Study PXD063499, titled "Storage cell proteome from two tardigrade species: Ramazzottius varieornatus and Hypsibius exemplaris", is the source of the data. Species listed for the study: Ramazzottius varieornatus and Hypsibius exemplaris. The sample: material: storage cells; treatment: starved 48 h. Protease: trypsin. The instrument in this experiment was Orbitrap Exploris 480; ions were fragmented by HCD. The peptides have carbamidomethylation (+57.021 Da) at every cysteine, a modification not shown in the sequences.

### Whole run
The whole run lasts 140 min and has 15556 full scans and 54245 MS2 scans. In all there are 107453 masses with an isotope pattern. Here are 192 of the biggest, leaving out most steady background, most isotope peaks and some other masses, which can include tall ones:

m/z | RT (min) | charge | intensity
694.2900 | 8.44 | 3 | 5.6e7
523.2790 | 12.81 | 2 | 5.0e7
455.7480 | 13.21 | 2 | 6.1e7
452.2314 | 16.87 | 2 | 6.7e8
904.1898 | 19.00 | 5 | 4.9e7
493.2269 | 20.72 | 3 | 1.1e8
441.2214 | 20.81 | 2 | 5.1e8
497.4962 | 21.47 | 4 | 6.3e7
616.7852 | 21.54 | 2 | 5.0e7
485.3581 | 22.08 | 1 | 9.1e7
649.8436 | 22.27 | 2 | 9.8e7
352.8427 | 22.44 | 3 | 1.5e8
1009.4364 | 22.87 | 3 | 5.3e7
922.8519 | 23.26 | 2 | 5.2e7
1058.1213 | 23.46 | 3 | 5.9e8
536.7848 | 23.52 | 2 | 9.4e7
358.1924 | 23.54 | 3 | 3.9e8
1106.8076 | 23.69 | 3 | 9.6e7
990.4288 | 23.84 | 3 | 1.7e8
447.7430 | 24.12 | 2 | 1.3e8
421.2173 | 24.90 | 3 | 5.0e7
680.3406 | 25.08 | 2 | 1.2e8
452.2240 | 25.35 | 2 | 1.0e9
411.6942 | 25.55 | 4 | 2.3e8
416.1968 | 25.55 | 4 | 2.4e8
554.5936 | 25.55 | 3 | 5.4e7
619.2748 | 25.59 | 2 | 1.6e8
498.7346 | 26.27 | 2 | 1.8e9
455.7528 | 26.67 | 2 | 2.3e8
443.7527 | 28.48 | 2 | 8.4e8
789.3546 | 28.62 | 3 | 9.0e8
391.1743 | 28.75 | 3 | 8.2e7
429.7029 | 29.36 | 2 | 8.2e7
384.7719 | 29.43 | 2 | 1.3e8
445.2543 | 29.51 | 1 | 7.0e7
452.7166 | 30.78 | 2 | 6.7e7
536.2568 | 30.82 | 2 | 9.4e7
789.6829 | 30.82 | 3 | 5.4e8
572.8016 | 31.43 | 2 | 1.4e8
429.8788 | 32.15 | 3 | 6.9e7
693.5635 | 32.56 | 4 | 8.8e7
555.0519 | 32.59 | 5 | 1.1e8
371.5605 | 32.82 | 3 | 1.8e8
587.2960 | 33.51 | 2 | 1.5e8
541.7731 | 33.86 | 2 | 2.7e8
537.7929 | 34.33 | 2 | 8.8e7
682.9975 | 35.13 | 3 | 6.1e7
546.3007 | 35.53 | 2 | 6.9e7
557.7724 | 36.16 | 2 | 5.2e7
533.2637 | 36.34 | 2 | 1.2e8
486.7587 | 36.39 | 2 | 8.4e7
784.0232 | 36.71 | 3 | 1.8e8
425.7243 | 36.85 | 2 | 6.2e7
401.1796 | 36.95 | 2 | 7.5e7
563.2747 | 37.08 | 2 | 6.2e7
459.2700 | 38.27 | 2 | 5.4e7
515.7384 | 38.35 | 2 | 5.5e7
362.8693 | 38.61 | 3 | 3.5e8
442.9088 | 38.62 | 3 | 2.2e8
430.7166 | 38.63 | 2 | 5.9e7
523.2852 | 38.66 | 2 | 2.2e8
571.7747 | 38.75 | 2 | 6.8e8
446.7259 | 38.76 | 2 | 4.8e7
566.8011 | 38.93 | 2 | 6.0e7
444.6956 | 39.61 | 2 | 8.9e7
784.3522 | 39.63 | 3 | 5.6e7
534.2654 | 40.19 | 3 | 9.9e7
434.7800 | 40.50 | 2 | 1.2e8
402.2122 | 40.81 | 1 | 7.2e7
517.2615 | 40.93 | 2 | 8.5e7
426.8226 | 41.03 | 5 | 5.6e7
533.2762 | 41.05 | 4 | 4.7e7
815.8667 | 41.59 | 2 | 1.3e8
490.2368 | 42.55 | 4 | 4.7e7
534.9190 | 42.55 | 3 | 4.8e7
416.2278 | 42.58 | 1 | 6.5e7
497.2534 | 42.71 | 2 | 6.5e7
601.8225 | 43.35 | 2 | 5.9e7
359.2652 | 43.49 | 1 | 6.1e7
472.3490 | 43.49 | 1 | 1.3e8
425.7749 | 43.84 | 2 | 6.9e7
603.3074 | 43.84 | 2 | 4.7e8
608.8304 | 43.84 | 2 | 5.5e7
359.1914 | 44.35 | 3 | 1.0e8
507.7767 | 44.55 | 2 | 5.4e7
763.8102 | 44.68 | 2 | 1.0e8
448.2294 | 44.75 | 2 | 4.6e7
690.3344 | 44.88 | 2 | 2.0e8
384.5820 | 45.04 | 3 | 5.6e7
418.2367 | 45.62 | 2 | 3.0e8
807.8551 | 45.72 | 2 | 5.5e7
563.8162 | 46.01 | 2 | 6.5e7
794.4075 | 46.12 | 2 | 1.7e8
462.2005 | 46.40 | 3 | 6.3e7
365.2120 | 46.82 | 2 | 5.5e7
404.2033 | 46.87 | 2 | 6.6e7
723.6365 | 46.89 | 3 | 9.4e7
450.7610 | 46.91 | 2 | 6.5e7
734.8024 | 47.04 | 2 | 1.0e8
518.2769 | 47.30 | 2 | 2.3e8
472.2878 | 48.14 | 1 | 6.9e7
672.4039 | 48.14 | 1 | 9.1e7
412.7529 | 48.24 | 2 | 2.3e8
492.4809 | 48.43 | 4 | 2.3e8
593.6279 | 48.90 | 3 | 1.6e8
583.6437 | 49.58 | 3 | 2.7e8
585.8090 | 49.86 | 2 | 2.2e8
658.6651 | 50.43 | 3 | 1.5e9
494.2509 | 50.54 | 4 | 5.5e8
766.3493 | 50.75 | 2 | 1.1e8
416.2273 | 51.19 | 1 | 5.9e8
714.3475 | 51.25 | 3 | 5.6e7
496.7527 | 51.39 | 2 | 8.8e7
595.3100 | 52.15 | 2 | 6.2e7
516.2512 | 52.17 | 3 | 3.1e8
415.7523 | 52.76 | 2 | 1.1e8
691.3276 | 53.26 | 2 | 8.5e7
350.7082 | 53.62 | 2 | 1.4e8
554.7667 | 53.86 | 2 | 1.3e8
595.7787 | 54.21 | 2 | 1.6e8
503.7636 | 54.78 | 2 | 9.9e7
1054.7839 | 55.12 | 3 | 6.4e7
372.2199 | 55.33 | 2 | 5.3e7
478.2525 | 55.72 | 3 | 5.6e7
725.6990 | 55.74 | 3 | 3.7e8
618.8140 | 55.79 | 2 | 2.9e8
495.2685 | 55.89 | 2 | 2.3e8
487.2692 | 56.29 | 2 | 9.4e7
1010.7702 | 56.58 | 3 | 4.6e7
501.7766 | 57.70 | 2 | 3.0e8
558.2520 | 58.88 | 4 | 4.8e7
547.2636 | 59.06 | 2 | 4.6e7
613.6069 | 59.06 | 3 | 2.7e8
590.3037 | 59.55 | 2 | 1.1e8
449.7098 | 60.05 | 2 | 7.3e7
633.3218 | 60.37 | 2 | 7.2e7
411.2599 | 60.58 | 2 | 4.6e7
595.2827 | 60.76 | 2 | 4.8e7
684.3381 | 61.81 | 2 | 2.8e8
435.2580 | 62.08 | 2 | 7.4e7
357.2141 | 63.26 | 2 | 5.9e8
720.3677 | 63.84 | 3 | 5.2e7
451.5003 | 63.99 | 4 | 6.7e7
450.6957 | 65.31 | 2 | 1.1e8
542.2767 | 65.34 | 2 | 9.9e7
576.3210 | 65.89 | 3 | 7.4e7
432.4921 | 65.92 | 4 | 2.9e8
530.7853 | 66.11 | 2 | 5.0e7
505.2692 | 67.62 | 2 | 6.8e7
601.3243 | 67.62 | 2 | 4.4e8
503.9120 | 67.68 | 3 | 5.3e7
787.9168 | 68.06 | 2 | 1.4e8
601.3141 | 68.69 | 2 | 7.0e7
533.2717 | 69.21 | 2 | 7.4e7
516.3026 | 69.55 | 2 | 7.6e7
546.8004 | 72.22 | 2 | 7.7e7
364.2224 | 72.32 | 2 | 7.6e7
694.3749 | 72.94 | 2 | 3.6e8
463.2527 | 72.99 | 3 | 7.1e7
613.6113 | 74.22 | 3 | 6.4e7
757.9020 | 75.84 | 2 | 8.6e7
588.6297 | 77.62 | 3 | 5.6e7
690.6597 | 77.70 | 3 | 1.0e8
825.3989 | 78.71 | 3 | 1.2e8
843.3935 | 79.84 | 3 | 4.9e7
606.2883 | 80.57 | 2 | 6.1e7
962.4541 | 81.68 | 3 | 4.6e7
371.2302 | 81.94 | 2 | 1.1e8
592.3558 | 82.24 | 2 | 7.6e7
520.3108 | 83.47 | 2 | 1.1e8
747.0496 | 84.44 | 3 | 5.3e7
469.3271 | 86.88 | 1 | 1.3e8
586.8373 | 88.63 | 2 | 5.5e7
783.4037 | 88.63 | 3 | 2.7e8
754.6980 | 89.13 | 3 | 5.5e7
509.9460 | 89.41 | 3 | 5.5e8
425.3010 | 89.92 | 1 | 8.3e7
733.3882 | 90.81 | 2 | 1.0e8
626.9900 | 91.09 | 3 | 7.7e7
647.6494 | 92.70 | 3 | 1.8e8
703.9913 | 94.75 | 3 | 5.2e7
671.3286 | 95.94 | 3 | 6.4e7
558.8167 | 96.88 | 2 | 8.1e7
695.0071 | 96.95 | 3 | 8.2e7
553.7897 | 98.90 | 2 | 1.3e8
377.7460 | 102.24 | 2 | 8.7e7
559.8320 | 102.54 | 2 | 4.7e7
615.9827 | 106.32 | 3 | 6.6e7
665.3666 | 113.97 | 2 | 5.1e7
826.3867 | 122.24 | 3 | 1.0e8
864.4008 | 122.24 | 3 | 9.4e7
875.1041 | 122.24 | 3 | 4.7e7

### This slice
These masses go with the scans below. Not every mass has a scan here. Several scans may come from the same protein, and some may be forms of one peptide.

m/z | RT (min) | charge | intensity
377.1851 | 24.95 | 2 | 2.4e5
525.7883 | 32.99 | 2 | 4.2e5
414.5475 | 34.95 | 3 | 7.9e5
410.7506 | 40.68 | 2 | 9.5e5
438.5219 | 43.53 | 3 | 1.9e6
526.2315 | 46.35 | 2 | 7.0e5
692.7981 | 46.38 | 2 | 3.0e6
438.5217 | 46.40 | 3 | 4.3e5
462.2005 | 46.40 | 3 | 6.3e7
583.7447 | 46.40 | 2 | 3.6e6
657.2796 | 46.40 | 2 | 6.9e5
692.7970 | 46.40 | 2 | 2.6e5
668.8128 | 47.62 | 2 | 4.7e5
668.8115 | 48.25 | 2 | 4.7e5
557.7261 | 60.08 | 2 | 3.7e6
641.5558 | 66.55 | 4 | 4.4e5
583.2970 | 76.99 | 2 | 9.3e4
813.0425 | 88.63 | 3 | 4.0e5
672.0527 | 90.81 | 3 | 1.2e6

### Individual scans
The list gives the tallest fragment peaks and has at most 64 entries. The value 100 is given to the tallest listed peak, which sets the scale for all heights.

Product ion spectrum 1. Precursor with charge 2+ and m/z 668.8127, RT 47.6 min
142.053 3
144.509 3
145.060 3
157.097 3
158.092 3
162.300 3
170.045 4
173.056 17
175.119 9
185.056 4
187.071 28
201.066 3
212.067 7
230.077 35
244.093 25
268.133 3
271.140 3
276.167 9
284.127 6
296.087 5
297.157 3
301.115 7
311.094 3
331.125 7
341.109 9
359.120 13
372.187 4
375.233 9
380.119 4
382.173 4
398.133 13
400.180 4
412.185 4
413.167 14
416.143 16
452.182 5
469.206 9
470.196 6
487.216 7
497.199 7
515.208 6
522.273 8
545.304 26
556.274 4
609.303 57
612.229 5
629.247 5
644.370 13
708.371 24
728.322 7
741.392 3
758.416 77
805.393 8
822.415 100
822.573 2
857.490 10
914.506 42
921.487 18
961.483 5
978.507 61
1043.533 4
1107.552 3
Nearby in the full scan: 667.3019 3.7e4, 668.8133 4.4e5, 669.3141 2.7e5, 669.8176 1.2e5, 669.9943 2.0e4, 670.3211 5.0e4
Possible identities: {"DGGEGVNVSM(ox)VTR": "secure"}
From: ribonuclease H (RvY_17603-1, A0A1D1W6H0)
Fragment annotation:
145.060,a2
157.097,internal GV
158.092,y1-17
173.056,b2
175.119,y1
187.071,internal GE
212.067,b3-18
230.077,b3
244.093,internal GGE
271.140,internal GVN
276.167,y2
301.115,internal GGEG
331.125,a4
341.109,b4-18
359.120,b4
375.233,y3
398.133,b5-18
400.180,internal EGVN
416.143,b5
487.216,a6
497.199,b6-18
515.208,b6
522.273,y4
545.304,y5-64
609.303,y5
612.229,b7-17
629.247,b7
644.370,y6-64
708.371,y6
728.322,b8
758.416,y7-64
805.393,y7-17
822.415,y7
857.490,y8-64
914.506,y9-64
921.487,y8
961.483,y9-17
978.507,y9
1107.552,y10

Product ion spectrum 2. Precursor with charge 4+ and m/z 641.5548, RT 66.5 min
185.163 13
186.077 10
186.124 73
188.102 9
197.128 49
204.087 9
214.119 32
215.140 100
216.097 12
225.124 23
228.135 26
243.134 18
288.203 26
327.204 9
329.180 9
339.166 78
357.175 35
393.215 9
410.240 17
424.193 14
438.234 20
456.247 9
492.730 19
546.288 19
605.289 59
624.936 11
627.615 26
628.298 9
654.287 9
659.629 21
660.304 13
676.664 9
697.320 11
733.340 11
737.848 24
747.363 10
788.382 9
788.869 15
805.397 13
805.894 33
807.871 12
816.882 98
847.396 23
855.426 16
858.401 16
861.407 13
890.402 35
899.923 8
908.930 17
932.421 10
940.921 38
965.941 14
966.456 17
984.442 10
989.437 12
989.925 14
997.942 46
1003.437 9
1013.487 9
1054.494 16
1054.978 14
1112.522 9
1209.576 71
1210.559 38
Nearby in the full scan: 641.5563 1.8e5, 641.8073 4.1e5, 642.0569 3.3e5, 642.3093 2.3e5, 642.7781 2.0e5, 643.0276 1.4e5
Possible identities: {"EINVINTM(ox)GTGAHPGAHWDEEIR": "secure"}
From: ribonuclease H (RvY_17603-1, A0A1D1W6H0)
Fragment annotation:
186.124,internal NV-28
188.102,internal NT-28
214.119,internal NV
215.140,a2
216.097,internal NT
225.124,b2-18
228.135,internal IN
243.134,b2
288.203,y2
327.204,internal INV
329.180,a3
339.166,b3-18
357.175,b3
424.193,y6(2+)
438.234,b4-18
456.247,b4
492.730,y7(2+)
546.288,y4
605.289,y10(2+)
627.615,y17(3+)
737.848,y13(2+)
788.382,y14(2+)
807.871,y15-18(2+)
816.882,y15(2+)
847.396,y6
858.401,y16-64(2+)
890.402,y16(2+)
932.421,y17-17(2+)
940.921,y17(2+)
965.941,y18-64(2+)
966.456,y7-18
984.442,y7
989.437,y18-17(2+)
997.942,y18(2+)
1054.494,y19(2+)
1112.522,y9
1209.576,y10

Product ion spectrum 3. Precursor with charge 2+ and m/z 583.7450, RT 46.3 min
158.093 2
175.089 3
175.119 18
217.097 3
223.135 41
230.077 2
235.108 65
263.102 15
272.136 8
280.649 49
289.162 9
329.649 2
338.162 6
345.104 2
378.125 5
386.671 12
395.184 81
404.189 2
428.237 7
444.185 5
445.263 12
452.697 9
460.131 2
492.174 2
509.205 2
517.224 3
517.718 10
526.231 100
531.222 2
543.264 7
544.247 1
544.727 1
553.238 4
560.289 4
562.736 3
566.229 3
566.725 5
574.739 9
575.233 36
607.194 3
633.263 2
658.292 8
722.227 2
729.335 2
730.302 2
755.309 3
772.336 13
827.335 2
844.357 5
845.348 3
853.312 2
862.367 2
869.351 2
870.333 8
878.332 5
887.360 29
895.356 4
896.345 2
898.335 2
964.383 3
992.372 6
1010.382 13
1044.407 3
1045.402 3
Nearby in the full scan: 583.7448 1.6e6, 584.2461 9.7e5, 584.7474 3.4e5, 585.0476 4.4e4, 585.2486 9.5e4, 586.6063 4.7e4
Possible identities: {"DFDNDDRNR": "secure"}
From: Uncharacterized protein (RvY_16785-1, A0A1D1VZR5)
Fragment annotation:
158.093,y1-17
175.119,y1
230.077,internal DN
235.108,a2
263.102,b2
272.136,y2-17
280.649,y4(2+)
289.162,y2
329.649,y5-17(2+)
338.162,y5(2+)
345.104,internal DND
386.671,y6-17(2+)
395.184,y6(2+)
428.237,y3-17
444.185,y7-17(2+)
445.263,y3
452.697,y7(2+)
460.131,internal DNDD
492.174,b4
517.224,y8-18(2+)
517.718,y8-17(2+)
526.231,y8(2+)
543.264,y4-17
560.289,y4
574.739,prec-18(2+)
575.233,prec-17(2+)
607.194,b5
658.292,y5-17
722.227,b6
772.336,y6-17
878.332,b7
887.360,y7-17
992.372,b8

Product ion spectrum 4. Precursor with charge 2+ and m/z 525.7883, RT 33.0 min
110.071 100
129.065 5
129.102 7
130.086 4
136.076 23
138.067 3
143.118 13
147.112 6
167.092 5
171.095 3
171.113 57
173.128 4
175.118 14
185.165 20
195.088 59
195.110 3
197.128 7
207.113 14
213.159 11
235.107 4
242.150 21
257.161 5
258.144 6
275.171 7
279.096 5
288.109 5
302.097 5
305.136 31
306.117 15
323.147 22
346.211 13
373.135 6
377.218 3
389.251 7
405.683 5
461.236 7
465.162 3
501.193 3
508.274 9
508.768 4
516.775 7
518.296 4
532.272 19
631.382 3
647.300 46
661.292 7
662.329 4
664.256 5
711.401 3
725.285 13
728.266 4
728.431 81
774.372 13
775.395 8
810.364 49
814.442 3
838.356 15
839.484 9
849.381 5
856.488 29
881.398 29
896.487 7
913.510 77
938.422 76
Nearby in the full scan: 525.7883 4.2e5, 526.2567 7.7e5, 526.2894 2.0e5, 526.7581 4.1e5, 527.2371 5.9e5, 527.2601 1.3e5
Possible identities: {"HGQPLELTR": "secure"}
From: ribonuclease H (RvY_17603-1, A0A1D1W6H0)
Fragment annotation:
110.071,imm H
167.092,a2
175.118,y1
195.088,b2
258.144,b5-18(2+)
305.136,b3-18
306.117,b3-17
323.147,b3
389.251,y3
518.296,y4
631.382,y5
662.329,b6
711.401,y6-17
728.431,y6
856.488,y7
896.487,y8-17
913.510,y8

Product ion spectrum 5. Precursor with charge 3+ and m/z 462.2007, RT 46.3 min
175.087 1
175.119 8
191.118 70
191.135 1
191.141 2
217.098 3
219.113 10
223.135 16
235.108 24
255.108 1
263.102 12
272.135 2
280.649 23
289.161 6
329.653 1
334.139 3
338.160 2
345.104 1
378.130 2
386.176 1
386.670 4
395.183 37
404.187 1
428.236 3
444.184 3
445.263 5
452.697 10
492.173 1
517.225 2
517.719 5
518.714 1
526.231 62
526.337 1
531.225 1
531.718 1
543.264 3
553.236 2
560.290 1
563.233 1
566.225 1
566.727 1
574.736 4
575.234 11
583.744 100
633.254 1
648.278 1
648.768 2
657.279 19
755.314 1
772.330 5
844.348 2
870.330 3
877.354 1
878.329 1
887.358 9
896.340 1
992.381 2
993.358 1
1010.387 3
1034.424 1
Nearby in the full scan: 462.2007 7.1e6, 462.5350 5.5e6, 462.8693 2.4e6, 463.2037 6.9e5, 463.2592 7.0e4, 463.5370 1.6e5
Against scan 3, this peptide measures about 218.10 Da heavier. The two peak together, so the shorter may have broken off the longer in the ion source. The peaks in common include that scan's y2, y3, y4, y4(2+), y5(2+), y6(2+), y7(2+) and y8(2+).
Possible identities: {"AFDFDNDDRNR": "secure"}
From: Uncharacterized protein (RvY_16785-1, A0A1D1VZR5)
Fragment annotation:
175.119,y1
191.118,a2
219.113,b2
223.135,y3(2+)
235.108,internal FD-28
263.102,internal FD
272.135,y2-17
280.649,y4(2+)
289.161,y2
334.139,b3
338.160,y5(2+)
345.104,internal DND
378.130,internal DFD
386.176,y6-18(2+)
386.670,y6-17(2+)
395.183,y6(2+)
428.236,y3-17
444.184,y7-17(2+)
445.263,y3
452.697,y7(2+)
492.173,internal DFDN
517.225,y8-18(2+)
517.719,y8-17(2+)
526.231,y8(2+)
543.264,y4-17
560.290,y4
574.736,y9-18(2+)
575.234,y9-17(2+)
583.744,y9(2+)
648.278,y10-18(2+)
648.768,y10-17(2+)
657.279,y10(2+)
772.330,y6-17
887.358,y7-17
1034.424,y8-17

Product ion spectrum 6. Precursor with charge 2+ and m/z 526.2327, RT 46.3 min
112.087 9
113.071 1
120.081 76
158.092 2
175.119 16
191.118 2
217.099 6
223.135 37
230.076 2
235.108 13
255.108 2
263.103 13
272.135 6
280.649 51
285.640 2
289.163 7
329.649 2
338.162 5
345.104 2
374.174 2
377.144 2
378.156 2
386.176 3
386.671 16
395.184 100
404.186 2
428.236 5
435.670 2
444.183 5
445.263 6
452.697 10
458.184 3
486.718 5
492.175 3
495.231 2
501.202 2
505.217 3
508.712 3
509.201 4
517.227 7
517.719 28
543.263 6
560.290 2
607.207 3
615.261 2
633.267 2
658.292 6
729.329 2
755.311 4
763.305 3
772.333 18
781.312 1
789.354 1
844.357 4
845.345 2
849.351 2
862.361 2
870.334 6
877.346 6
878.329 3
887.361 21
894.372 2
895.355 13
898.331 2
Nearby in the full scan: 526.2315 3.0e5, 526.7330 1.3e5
Against scan 3, the neutral mass is about 115.02 Da lighter. Shared peaks include scan 3's y1, y2, y3, y4, y4(2+), y5(2+), y6(2+) and y7(2+). Moved by the same mass: scan 3's b4 to 377.144 (b3 here), b5 to 492.175 (b4 here), b7 to 763.305 (b6 here), b8 to 877.346 (b7 here).
Possible identities: {"FDNDDRNR": "secure"}
From: Uncharacterized protein (RvY_16785-1, A0A1D1VZR5)
Fragment annotation:
112.087,imm R-17
120.081,imm F
158.092,y1-17
175.119,y1
230.076,internal DN
235.108,a2
263.103,b2
272.135,y2-17
280.649,y4(2+)
289.163,y2
329.649,y5-17(2+)
338.162,y5(2+)
345.104,internal DND
377.144,b3
386.176,y6-18(2+)
386.671,y6-17(2+)
395.184,y6(2+)
428.236,y3-17
444.183,y7-17(2+)
445.263,y3
452.697,y7(2+)
492.175,b4
501.202,internal NDDR
517.227,prec-18(2+)
517.719,prec-17(2+)
543.263,y4-17
560.290,y4
658.292,y5-17
763.305,b6
772.333,y6-17
789.354,y6
849.351,a7
877.346,b7
887.361,y7-17

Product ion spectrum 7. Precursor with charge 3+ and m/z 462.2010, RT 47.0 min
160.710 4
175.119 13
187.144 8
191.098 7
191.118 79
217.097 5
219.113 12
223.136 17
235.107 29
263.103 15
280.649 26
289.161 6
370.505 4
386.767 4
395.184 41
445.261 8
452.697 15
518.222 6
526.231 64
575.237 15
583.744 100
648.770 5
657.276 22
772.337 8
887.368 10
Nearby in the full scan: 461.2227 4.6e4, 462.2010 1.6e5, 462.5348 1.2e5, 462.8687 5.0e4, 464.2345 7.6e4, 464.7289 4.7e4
Same precursor as scan 5. The peaks in common include that scan's y3, y3(2+), y4(2+), y6(2+), y7(2+), y8(2+), y9(2+) and y10(2+).
Possible identities: {"AFDFDNDDRNR": "secure"}
From: Uncharacterized protein (RvY_16785-1, A0A1D1VZR5)
Fragment annotation:
175.119,y1
191.118,a2
219.113,b2
223.136,y3(2+)
235.107,internal FD-28
263.103,internal FD
280.649,y4(2+)
289.161,y2
395.184,y6(2+)
445.261,y3
452.697,y7(2+)
526.231,y8(2+)
575.237,y9-17(2+)
583.744,y9(2+)
648.770,y10-17(2+)
657.276,y10(2+)
772.337,y6-17
887.368,y7-17

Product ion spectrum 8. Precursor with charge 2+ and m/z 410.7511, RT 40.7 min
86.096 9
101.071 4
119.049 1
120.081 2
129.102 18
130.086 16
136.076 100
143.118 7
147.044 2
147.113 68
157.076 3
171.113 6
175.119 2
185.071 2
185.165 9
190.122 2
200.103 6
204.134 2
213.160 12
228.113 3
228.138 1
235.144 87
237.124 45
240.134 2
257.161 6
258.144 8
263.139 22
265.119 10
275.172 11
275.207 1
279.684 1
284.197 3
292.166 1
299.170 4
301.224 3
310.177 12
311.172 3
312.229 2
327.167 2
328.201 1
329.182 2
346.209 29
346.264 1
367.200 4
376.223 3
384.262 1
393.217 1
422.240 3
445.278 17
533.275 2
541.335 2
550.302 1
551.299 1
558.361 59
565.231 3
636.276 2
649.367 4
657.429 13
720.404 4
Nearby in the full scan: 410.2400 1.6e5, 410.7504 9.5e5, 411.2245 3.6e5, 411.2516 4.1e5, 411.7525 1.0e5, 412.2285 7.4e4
Possible identities: {"YVLVAQK": "secure"}
From: ribonuclease H (RvY_17603-1, A0A1D1W6H0)
Fragment annotation:
86.096,imm L/I
101.071,imm Q
129.102,y1-18
130.086,y1-17
136.076,imm Y
143.118,internal VA-28
147.113,y1
171.113,internal VA
185.165,internal VL-28
200.103,internal AQ
213.160,internal VL
235.144,a2
257.161,y2-18
258.144,y2-17
263.139,b2
275.172,y2
279.684,y5(2+)
284.197,internal LVA
299.170,internal VAQ
312.229,internal VLV
329.182,y3-17
346.209,y3
376.223,b3
445.278,y4
541.335,y5-17
558.361,y5
657.429,y6

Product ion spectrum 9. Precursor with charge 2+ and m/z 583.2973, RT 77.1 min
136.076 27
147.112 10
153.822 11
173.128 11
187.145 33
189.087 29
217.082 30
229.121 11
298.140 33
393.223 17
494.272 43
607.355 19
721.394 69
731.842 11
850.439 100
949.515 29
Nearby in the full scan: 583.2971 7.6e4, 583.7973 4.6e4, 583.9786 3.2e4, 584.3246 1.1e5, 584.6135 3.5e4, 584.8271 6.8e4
Possible identities: {"DTVENLTAFR": "secure"}
From: Tardigrade-unique protein with predicted mitochondria targeting peptide 1 (ATPM1, A0A0E4AVG4)
Fragment annotation:
189.087,a2
217.082,b2
298.140,b3-18
393.223,y3
494.272,y4
607.355,y5
721.394,y6
850.439,y7
949.515,y8

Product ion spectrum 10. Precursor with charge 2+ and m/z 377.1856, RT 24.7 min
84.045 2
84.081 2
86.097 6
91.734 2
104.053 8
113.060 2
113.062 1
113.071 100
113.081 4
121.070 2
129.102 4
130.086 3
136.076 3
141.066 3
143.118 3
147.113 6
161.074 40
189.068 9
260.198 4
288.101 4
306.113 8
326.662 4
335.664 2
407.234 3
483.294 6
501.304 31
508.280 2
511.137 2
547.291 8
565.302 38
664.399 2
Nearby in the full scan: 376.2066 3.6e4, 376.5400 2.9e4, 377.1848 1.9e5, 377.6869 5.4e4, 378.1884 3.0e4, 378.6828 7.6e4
Possible identities: {"GMGTM(ox)LK": "probable"}
From: Uncharacterized protein (RvY_16785-1, A0A1D1VZR5)
Fragment annotation:
84.081,imm K-17
86.097,imm L/I
104.053,imm M
129.102,y1-18
130.086,y1-17
147.113,y1
161.074,a2
189.068,b2
260.198,y2
288.101,internal GTM(ox)-18
306.113,internal GTM(ox)
407.234,y3
501.304,y5-64
508.280,y4
547.291,y5-18
565.302,y5

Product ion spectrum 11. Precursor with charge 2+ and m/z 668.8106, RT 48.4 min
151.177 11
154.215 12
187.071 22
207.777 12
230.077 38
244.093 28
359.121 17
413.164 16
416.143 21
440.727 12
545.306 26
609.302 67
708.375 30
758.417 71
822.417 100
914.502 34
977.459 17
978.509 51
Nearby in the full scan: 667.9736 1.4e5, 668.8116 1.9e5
Same precursor as scan 1. Shared peaks include that scan's b3, b4, b5, y5, y6, y7 and y9.
Possible identities: {"DGGEGVNVSM(ox)VTR": "secure"}
From: ribonuclease H (RvY_17603-1, A0A1D1W6H0)
Fragment annotation:
187.071,internal GE
230.077,b3
244.093,internal GGE
359.121,b4
416.143,b5
545.306,y5-64
609.302,y5
708.375,y6
758.417,y7-64
822.417,y7
914.502,y9-64
978.509,y9

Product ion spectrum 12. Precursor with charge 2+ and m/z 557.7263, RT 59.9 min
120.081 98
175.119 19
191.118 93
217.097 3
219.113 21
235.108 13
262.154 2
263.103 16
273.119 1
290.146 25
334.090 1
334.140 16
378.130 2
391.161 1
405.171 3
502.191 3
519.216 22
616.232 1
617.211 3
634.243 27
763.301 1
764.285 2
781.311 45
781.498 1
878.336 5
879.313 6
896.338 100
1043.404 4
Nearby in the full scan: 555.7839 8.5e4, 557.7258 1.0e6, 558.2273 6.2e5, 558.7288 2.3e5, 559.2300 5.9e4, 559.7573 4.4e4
Against scan 5, the neutral mass is about 270.14 Da lighter. Recurring here: that scan's b2, b3 and y1. Moved by the same mass, divided by the ion's charge: scan 5's y4 to 290.146 (y2 here), y8(2+) to 391.161 (y6(2+) here).
Possible identities: {"AFDFDNDDR": "secure"}
From: Uncharacterized protein (RvY_16785-1, A0A1D1VZR5)
Fragment annotation:
120.081,imm F
175.119,y1
191.118,a2
219.113,b2
235.108,internal FD-28
263.103,internal FD
273.119,y2-17
290.146,y2
334.140,b3
378.130,internal DFD
391.161,y6(2+)
405.171,y3
502.191,y4-17
519.216,y4
616.232,y5-18
617.211,y5-17
634.243,y5
763.301,y6-18
764.285,y6-17
781.311,y6
878.336,y7-18
879.313,y7-17
896.338,y7
1043.404,y8

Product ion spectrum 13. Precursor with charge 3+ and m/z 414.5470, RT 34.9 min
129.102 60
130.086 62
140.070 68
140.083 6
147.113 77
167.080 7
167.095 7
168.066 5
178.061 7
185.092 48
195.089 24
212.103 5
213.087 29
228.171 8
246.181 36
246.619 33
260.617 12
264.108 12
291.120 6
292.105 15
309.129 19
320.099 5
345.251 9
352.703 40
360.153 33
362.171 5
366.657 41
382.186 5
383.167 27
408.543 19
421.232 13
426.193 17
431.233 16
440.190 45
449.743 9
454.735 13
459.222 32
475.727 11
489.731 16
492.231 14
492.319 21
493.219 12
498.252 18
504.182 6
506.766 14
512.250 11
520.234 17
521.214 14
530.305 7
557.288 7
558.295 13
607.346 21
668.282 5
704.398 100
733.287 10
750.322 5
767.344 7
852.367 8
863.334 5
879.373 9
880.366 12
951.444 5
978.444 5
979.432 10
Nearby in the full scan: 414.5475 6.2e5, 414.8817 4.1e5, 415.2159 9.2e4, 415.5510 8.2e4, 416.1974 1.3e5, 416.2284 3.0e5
Possible identities: {"QTNGHPDFVVK": "secure"}
From: ribonuclease H (RvY_17603-1, A0A1D1W6H0)
Fragment annotation:
129.102,y1-18
130.086,y1-17
147.113,y1
167.095,internal GH-28
195.089,internal GH
212.103,b2-18
213.087,b2-17
228.171,y2-18
246.181,y2
260.617,b5-18(2+)
309.129,internal NGH
345.251,y3
352.703,y6(2+)
360.153,internal PDF
362.171,internal DFV
366.657,b7-18(2+)
383.167,b4-18
408.543,prec-18(3+)
421.232,y7(2+)
440.190,b8-18(2+)
449.743,y8(2+)
459.222,internal PDFV
489.731,b9-18(2+)
492.319,y4
498.252,y9-17(2+)
506.766,y9(2+)
520.234,b5-18
521.214,b5-17
557.288,y10(2+)
558.295,internal PDFVV
607.346,y5
704.398,y6
733.287,b7-17
750.322,b7
879.373,b8-18
880.366,b8-17
978.444,b9-18
979.432,b9-17

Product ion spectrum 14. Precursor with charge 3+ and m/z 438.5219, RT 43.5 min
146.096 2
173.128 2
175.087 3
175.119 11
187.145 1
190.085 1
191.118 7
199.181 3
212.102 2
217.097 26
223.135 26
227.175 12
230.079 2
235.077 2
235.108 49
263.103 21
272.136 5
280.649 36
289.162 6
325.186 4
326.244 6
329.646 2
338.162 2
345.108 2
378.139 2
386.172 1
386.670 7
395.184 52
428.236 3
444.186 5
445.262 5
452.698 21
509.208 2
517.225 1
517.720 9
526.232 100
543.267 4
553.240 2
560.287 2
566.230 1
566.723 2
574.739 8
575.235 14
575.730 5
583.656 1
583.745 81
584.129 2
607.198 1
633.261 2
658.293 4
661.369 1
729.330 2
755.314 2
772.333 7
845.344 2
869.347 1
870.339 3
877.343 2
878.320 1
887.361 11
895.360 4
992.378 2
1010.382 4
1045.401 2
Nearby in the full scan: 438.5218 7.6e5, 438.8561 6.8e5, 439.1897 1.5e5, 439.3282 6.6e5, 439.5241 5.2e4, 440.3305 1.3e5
Relative to scan 5, the neutral mass is about 71.04 Da lighter. The peaks in common include that scan's y3(2+), y4, y4(2+), y5(2+), y6(2+), y7(2+), y8(2+) and y9(2+). Moved by the same mass: scan 5's b3 to 263.103 (b2 here).
Possible identities: {"FDFDNDDRNR": "secure"}
From: Uncharacterized protein (RvY_16785-1, A0A1D1VZR5)
Fragment annotation:
175.119,y1
223.135,y3(2+)
230.079,internal DN
235.108,a2
263.103,b2
272.136,y2-17
280.649,y4(2+)
289.162,y2
329.646,y5-17(2+)
338.162,y5(2+)
386.670,y6-17(2+)
395.184,y6(2+)
428.236,y3-17
444.186,y7-17(2+)
445.262,y3
452.698,y7(2+)
517.225,y8-18(2+)
517.720,y8-17(2+)
526.232,y8(2+)
543.267,y4-17
560.287,y4
574.739,y9-18(2+)
575.235,y9-17(2+)
583.745,y9(2+)
658.293,y5-17
772.333,y6-17
887.361,y7-17

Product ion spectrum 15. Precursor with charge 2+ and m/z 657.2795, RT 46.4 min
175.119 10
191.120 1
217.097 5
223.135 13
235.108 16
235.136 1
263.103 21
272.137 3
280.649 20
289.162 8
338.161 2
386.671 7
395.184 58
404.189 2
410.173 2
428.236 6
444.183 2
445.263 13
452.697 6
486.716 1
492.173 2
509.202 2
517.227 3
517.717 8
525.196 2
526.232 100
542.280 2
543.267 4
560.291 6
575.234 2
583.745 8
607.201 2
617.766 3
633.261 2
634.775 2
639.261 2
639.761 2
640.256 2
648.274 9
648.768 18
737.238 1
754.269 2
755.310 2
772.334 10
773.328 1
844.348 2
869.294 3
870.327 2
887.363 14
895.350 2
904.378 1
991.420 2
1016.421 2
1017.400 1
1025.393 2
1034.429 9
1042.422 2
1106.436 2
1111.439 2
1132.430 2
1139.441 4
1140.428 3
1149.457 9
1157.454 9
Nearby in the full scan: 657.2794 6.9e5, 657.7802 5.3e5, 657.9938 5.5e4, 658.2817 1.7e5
Same neutral mass as scan 14, at another charge, but 3 min later. The peaks in common include that scan's y2, y3, y4, y5(2+), y6(2+), y7(2+), y8(2+) and y9(2+).
Possible identities: {"FDFDNDDRNR": "secure"}
From: Uncharacterized protein (RvY_16785-1, A0A1D1VZR5)
Fragment annotation:
175.119,y1
235.108,a2
263.103,b2
272.137,y2-17
289.162,y2
338.161,y5(2+)
386.671,y6-17(2+)
395.184,y6(2+)
410.173,b3
428.236,y3-17
444.183,y7-17(2+)
445.263,y3
452.697,y7(2+)
492.173,internal DFDN
517.227,y8-18(2+)
517.717,y8-17(2+)
525.196,b4
526.232,y8(2+)
542.280,y4-18
543.267,y4-17
560.291,y4
575.234,y9-17(2+)
583.745,y9(2+)
648.274,prec-18(2+)
648.768,prec-17(2+)
737.238,b6-17
754.269,b6
772.334,y6-17
869.294,b7
887.363,y7-17
1025.393,b8
1034.429,y8-17
1111.439,a9
1139.441,b9
1149.457,y9-17

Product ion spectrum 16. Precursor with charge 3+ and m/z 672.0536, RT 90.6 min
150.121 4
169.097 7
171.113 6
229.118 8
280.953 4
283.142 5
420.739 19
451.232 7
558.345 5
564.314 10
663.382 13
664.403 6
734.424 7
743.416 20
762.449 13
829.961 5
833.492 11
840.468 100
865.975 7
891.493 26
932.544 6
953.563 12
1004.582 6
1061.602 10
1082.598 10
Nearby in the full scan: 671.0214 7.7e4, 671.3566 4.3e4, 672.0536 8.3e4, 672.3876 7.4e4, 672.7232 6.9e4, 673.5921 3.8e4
Possible identities: {"VAPPQQIVVELPANAQLAR": "probable"}
From: ribonuclease H (RvY_17603-1, A0A1D1W6H0)
Fragment annotation:
169.097,internal AP
171.113,b2
229.118,internal VE
283.142,internal PAN
420.739,y8(2+)
451.232,internal PPQQ
558.345,y5
564.314,internal PPQQI
663.382,internal PPQQIV
734.424,b7
743.416,y7
833.492,b8
840.468,y8
932.544,b9
953.563,y9
1061.602,b10
1082.598,y10

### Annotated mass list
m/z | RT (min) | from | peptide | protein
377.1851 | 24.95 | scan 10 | GMGTM(ox)LK | Uncharacterized protein (A0A1D1VZR5)
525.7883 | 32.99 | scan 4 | HGQPLELTR | ribonuclease H (A0A1D1W6H0)
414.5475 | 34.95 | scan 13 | QTNGHPDFVVK | ribonuclease H (A0A1D1W6H0)
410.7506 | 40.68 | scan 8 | YVLVAQK | ribonuclease H (A0A1D1W6H0)
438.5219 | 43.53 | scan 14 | FDFDNDDRNR | Uncharacterized protein (A0A1D1VZR5)
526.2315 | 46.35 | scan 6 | FDNDDRNR | Uncharacterized protein (A0A1D1VZR5)
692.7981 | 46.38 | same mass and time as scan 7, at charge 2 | AFDFDNDDRNR | Uncharacterized protein (A0A1D1VZR5)
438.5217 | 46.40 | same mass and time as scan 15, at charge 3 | FDFDNDDRNR | Uncharacterized protein (A0A1D1VZR5)
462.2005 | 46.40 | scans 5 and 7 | AFDFDNDDRNR | Uncharacterized protein (A0A1D1VZR5)
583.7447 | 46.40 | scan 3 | DFDNDDRNR | Uncharacterized protein (A0A1D1VZR5)
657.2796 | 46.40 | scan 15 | FDFDNDDRNR | Uncharacterized protein (A0A1D1VZR5)
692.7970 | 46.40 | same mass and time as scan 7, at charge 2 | AFDFDNDDRNR | Uncharacterized protein (A0A1D1VZR5)
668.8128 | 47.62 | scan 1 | DGGEGVNVSM(ox)VTR | ribonuclease H (A0A1D1W6H0)
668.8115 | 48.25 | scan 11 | DGGEGVNVSM(ox)VTR | ribonuclease H (A0A1D1W6H0)
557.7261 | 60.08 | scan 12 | AFDFDNDDR | Uncharacterized protein (A0A1D1VZR5)
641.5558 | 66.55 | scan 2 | EINVINTM(ox)GTGAHPGAHWDEEIR | ribonuclease H (A0A1D1W6H0)
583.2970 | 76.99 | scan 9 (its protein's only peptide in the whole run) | DTVENLTAFR | ATPM1 (rests on one peptide)
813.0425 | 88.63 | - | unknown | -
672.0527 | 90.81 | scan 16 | VAPPQQIVVELPANAQLAR | ribonuclease H (A0A1D1W6H0)

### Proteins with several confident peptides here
- Scans 1, 2, 4, 8, 11, 13 and 16: 6 peptides of ribonuclease H (RvY_17603-1, A0A1D1W6H0). These scans cover residues 11-30, 171-189, 226-236, 417-425 and 460-482 of its 492 residues.
- Scans 3, 5, 6, 7, 10, 12, 14 and 15: 6 peptides of Uncharacterized protein (RvY_16785-1, A0A1D1VZR5). These scans cover residues 22-32 and 138-144 of its 156 residues.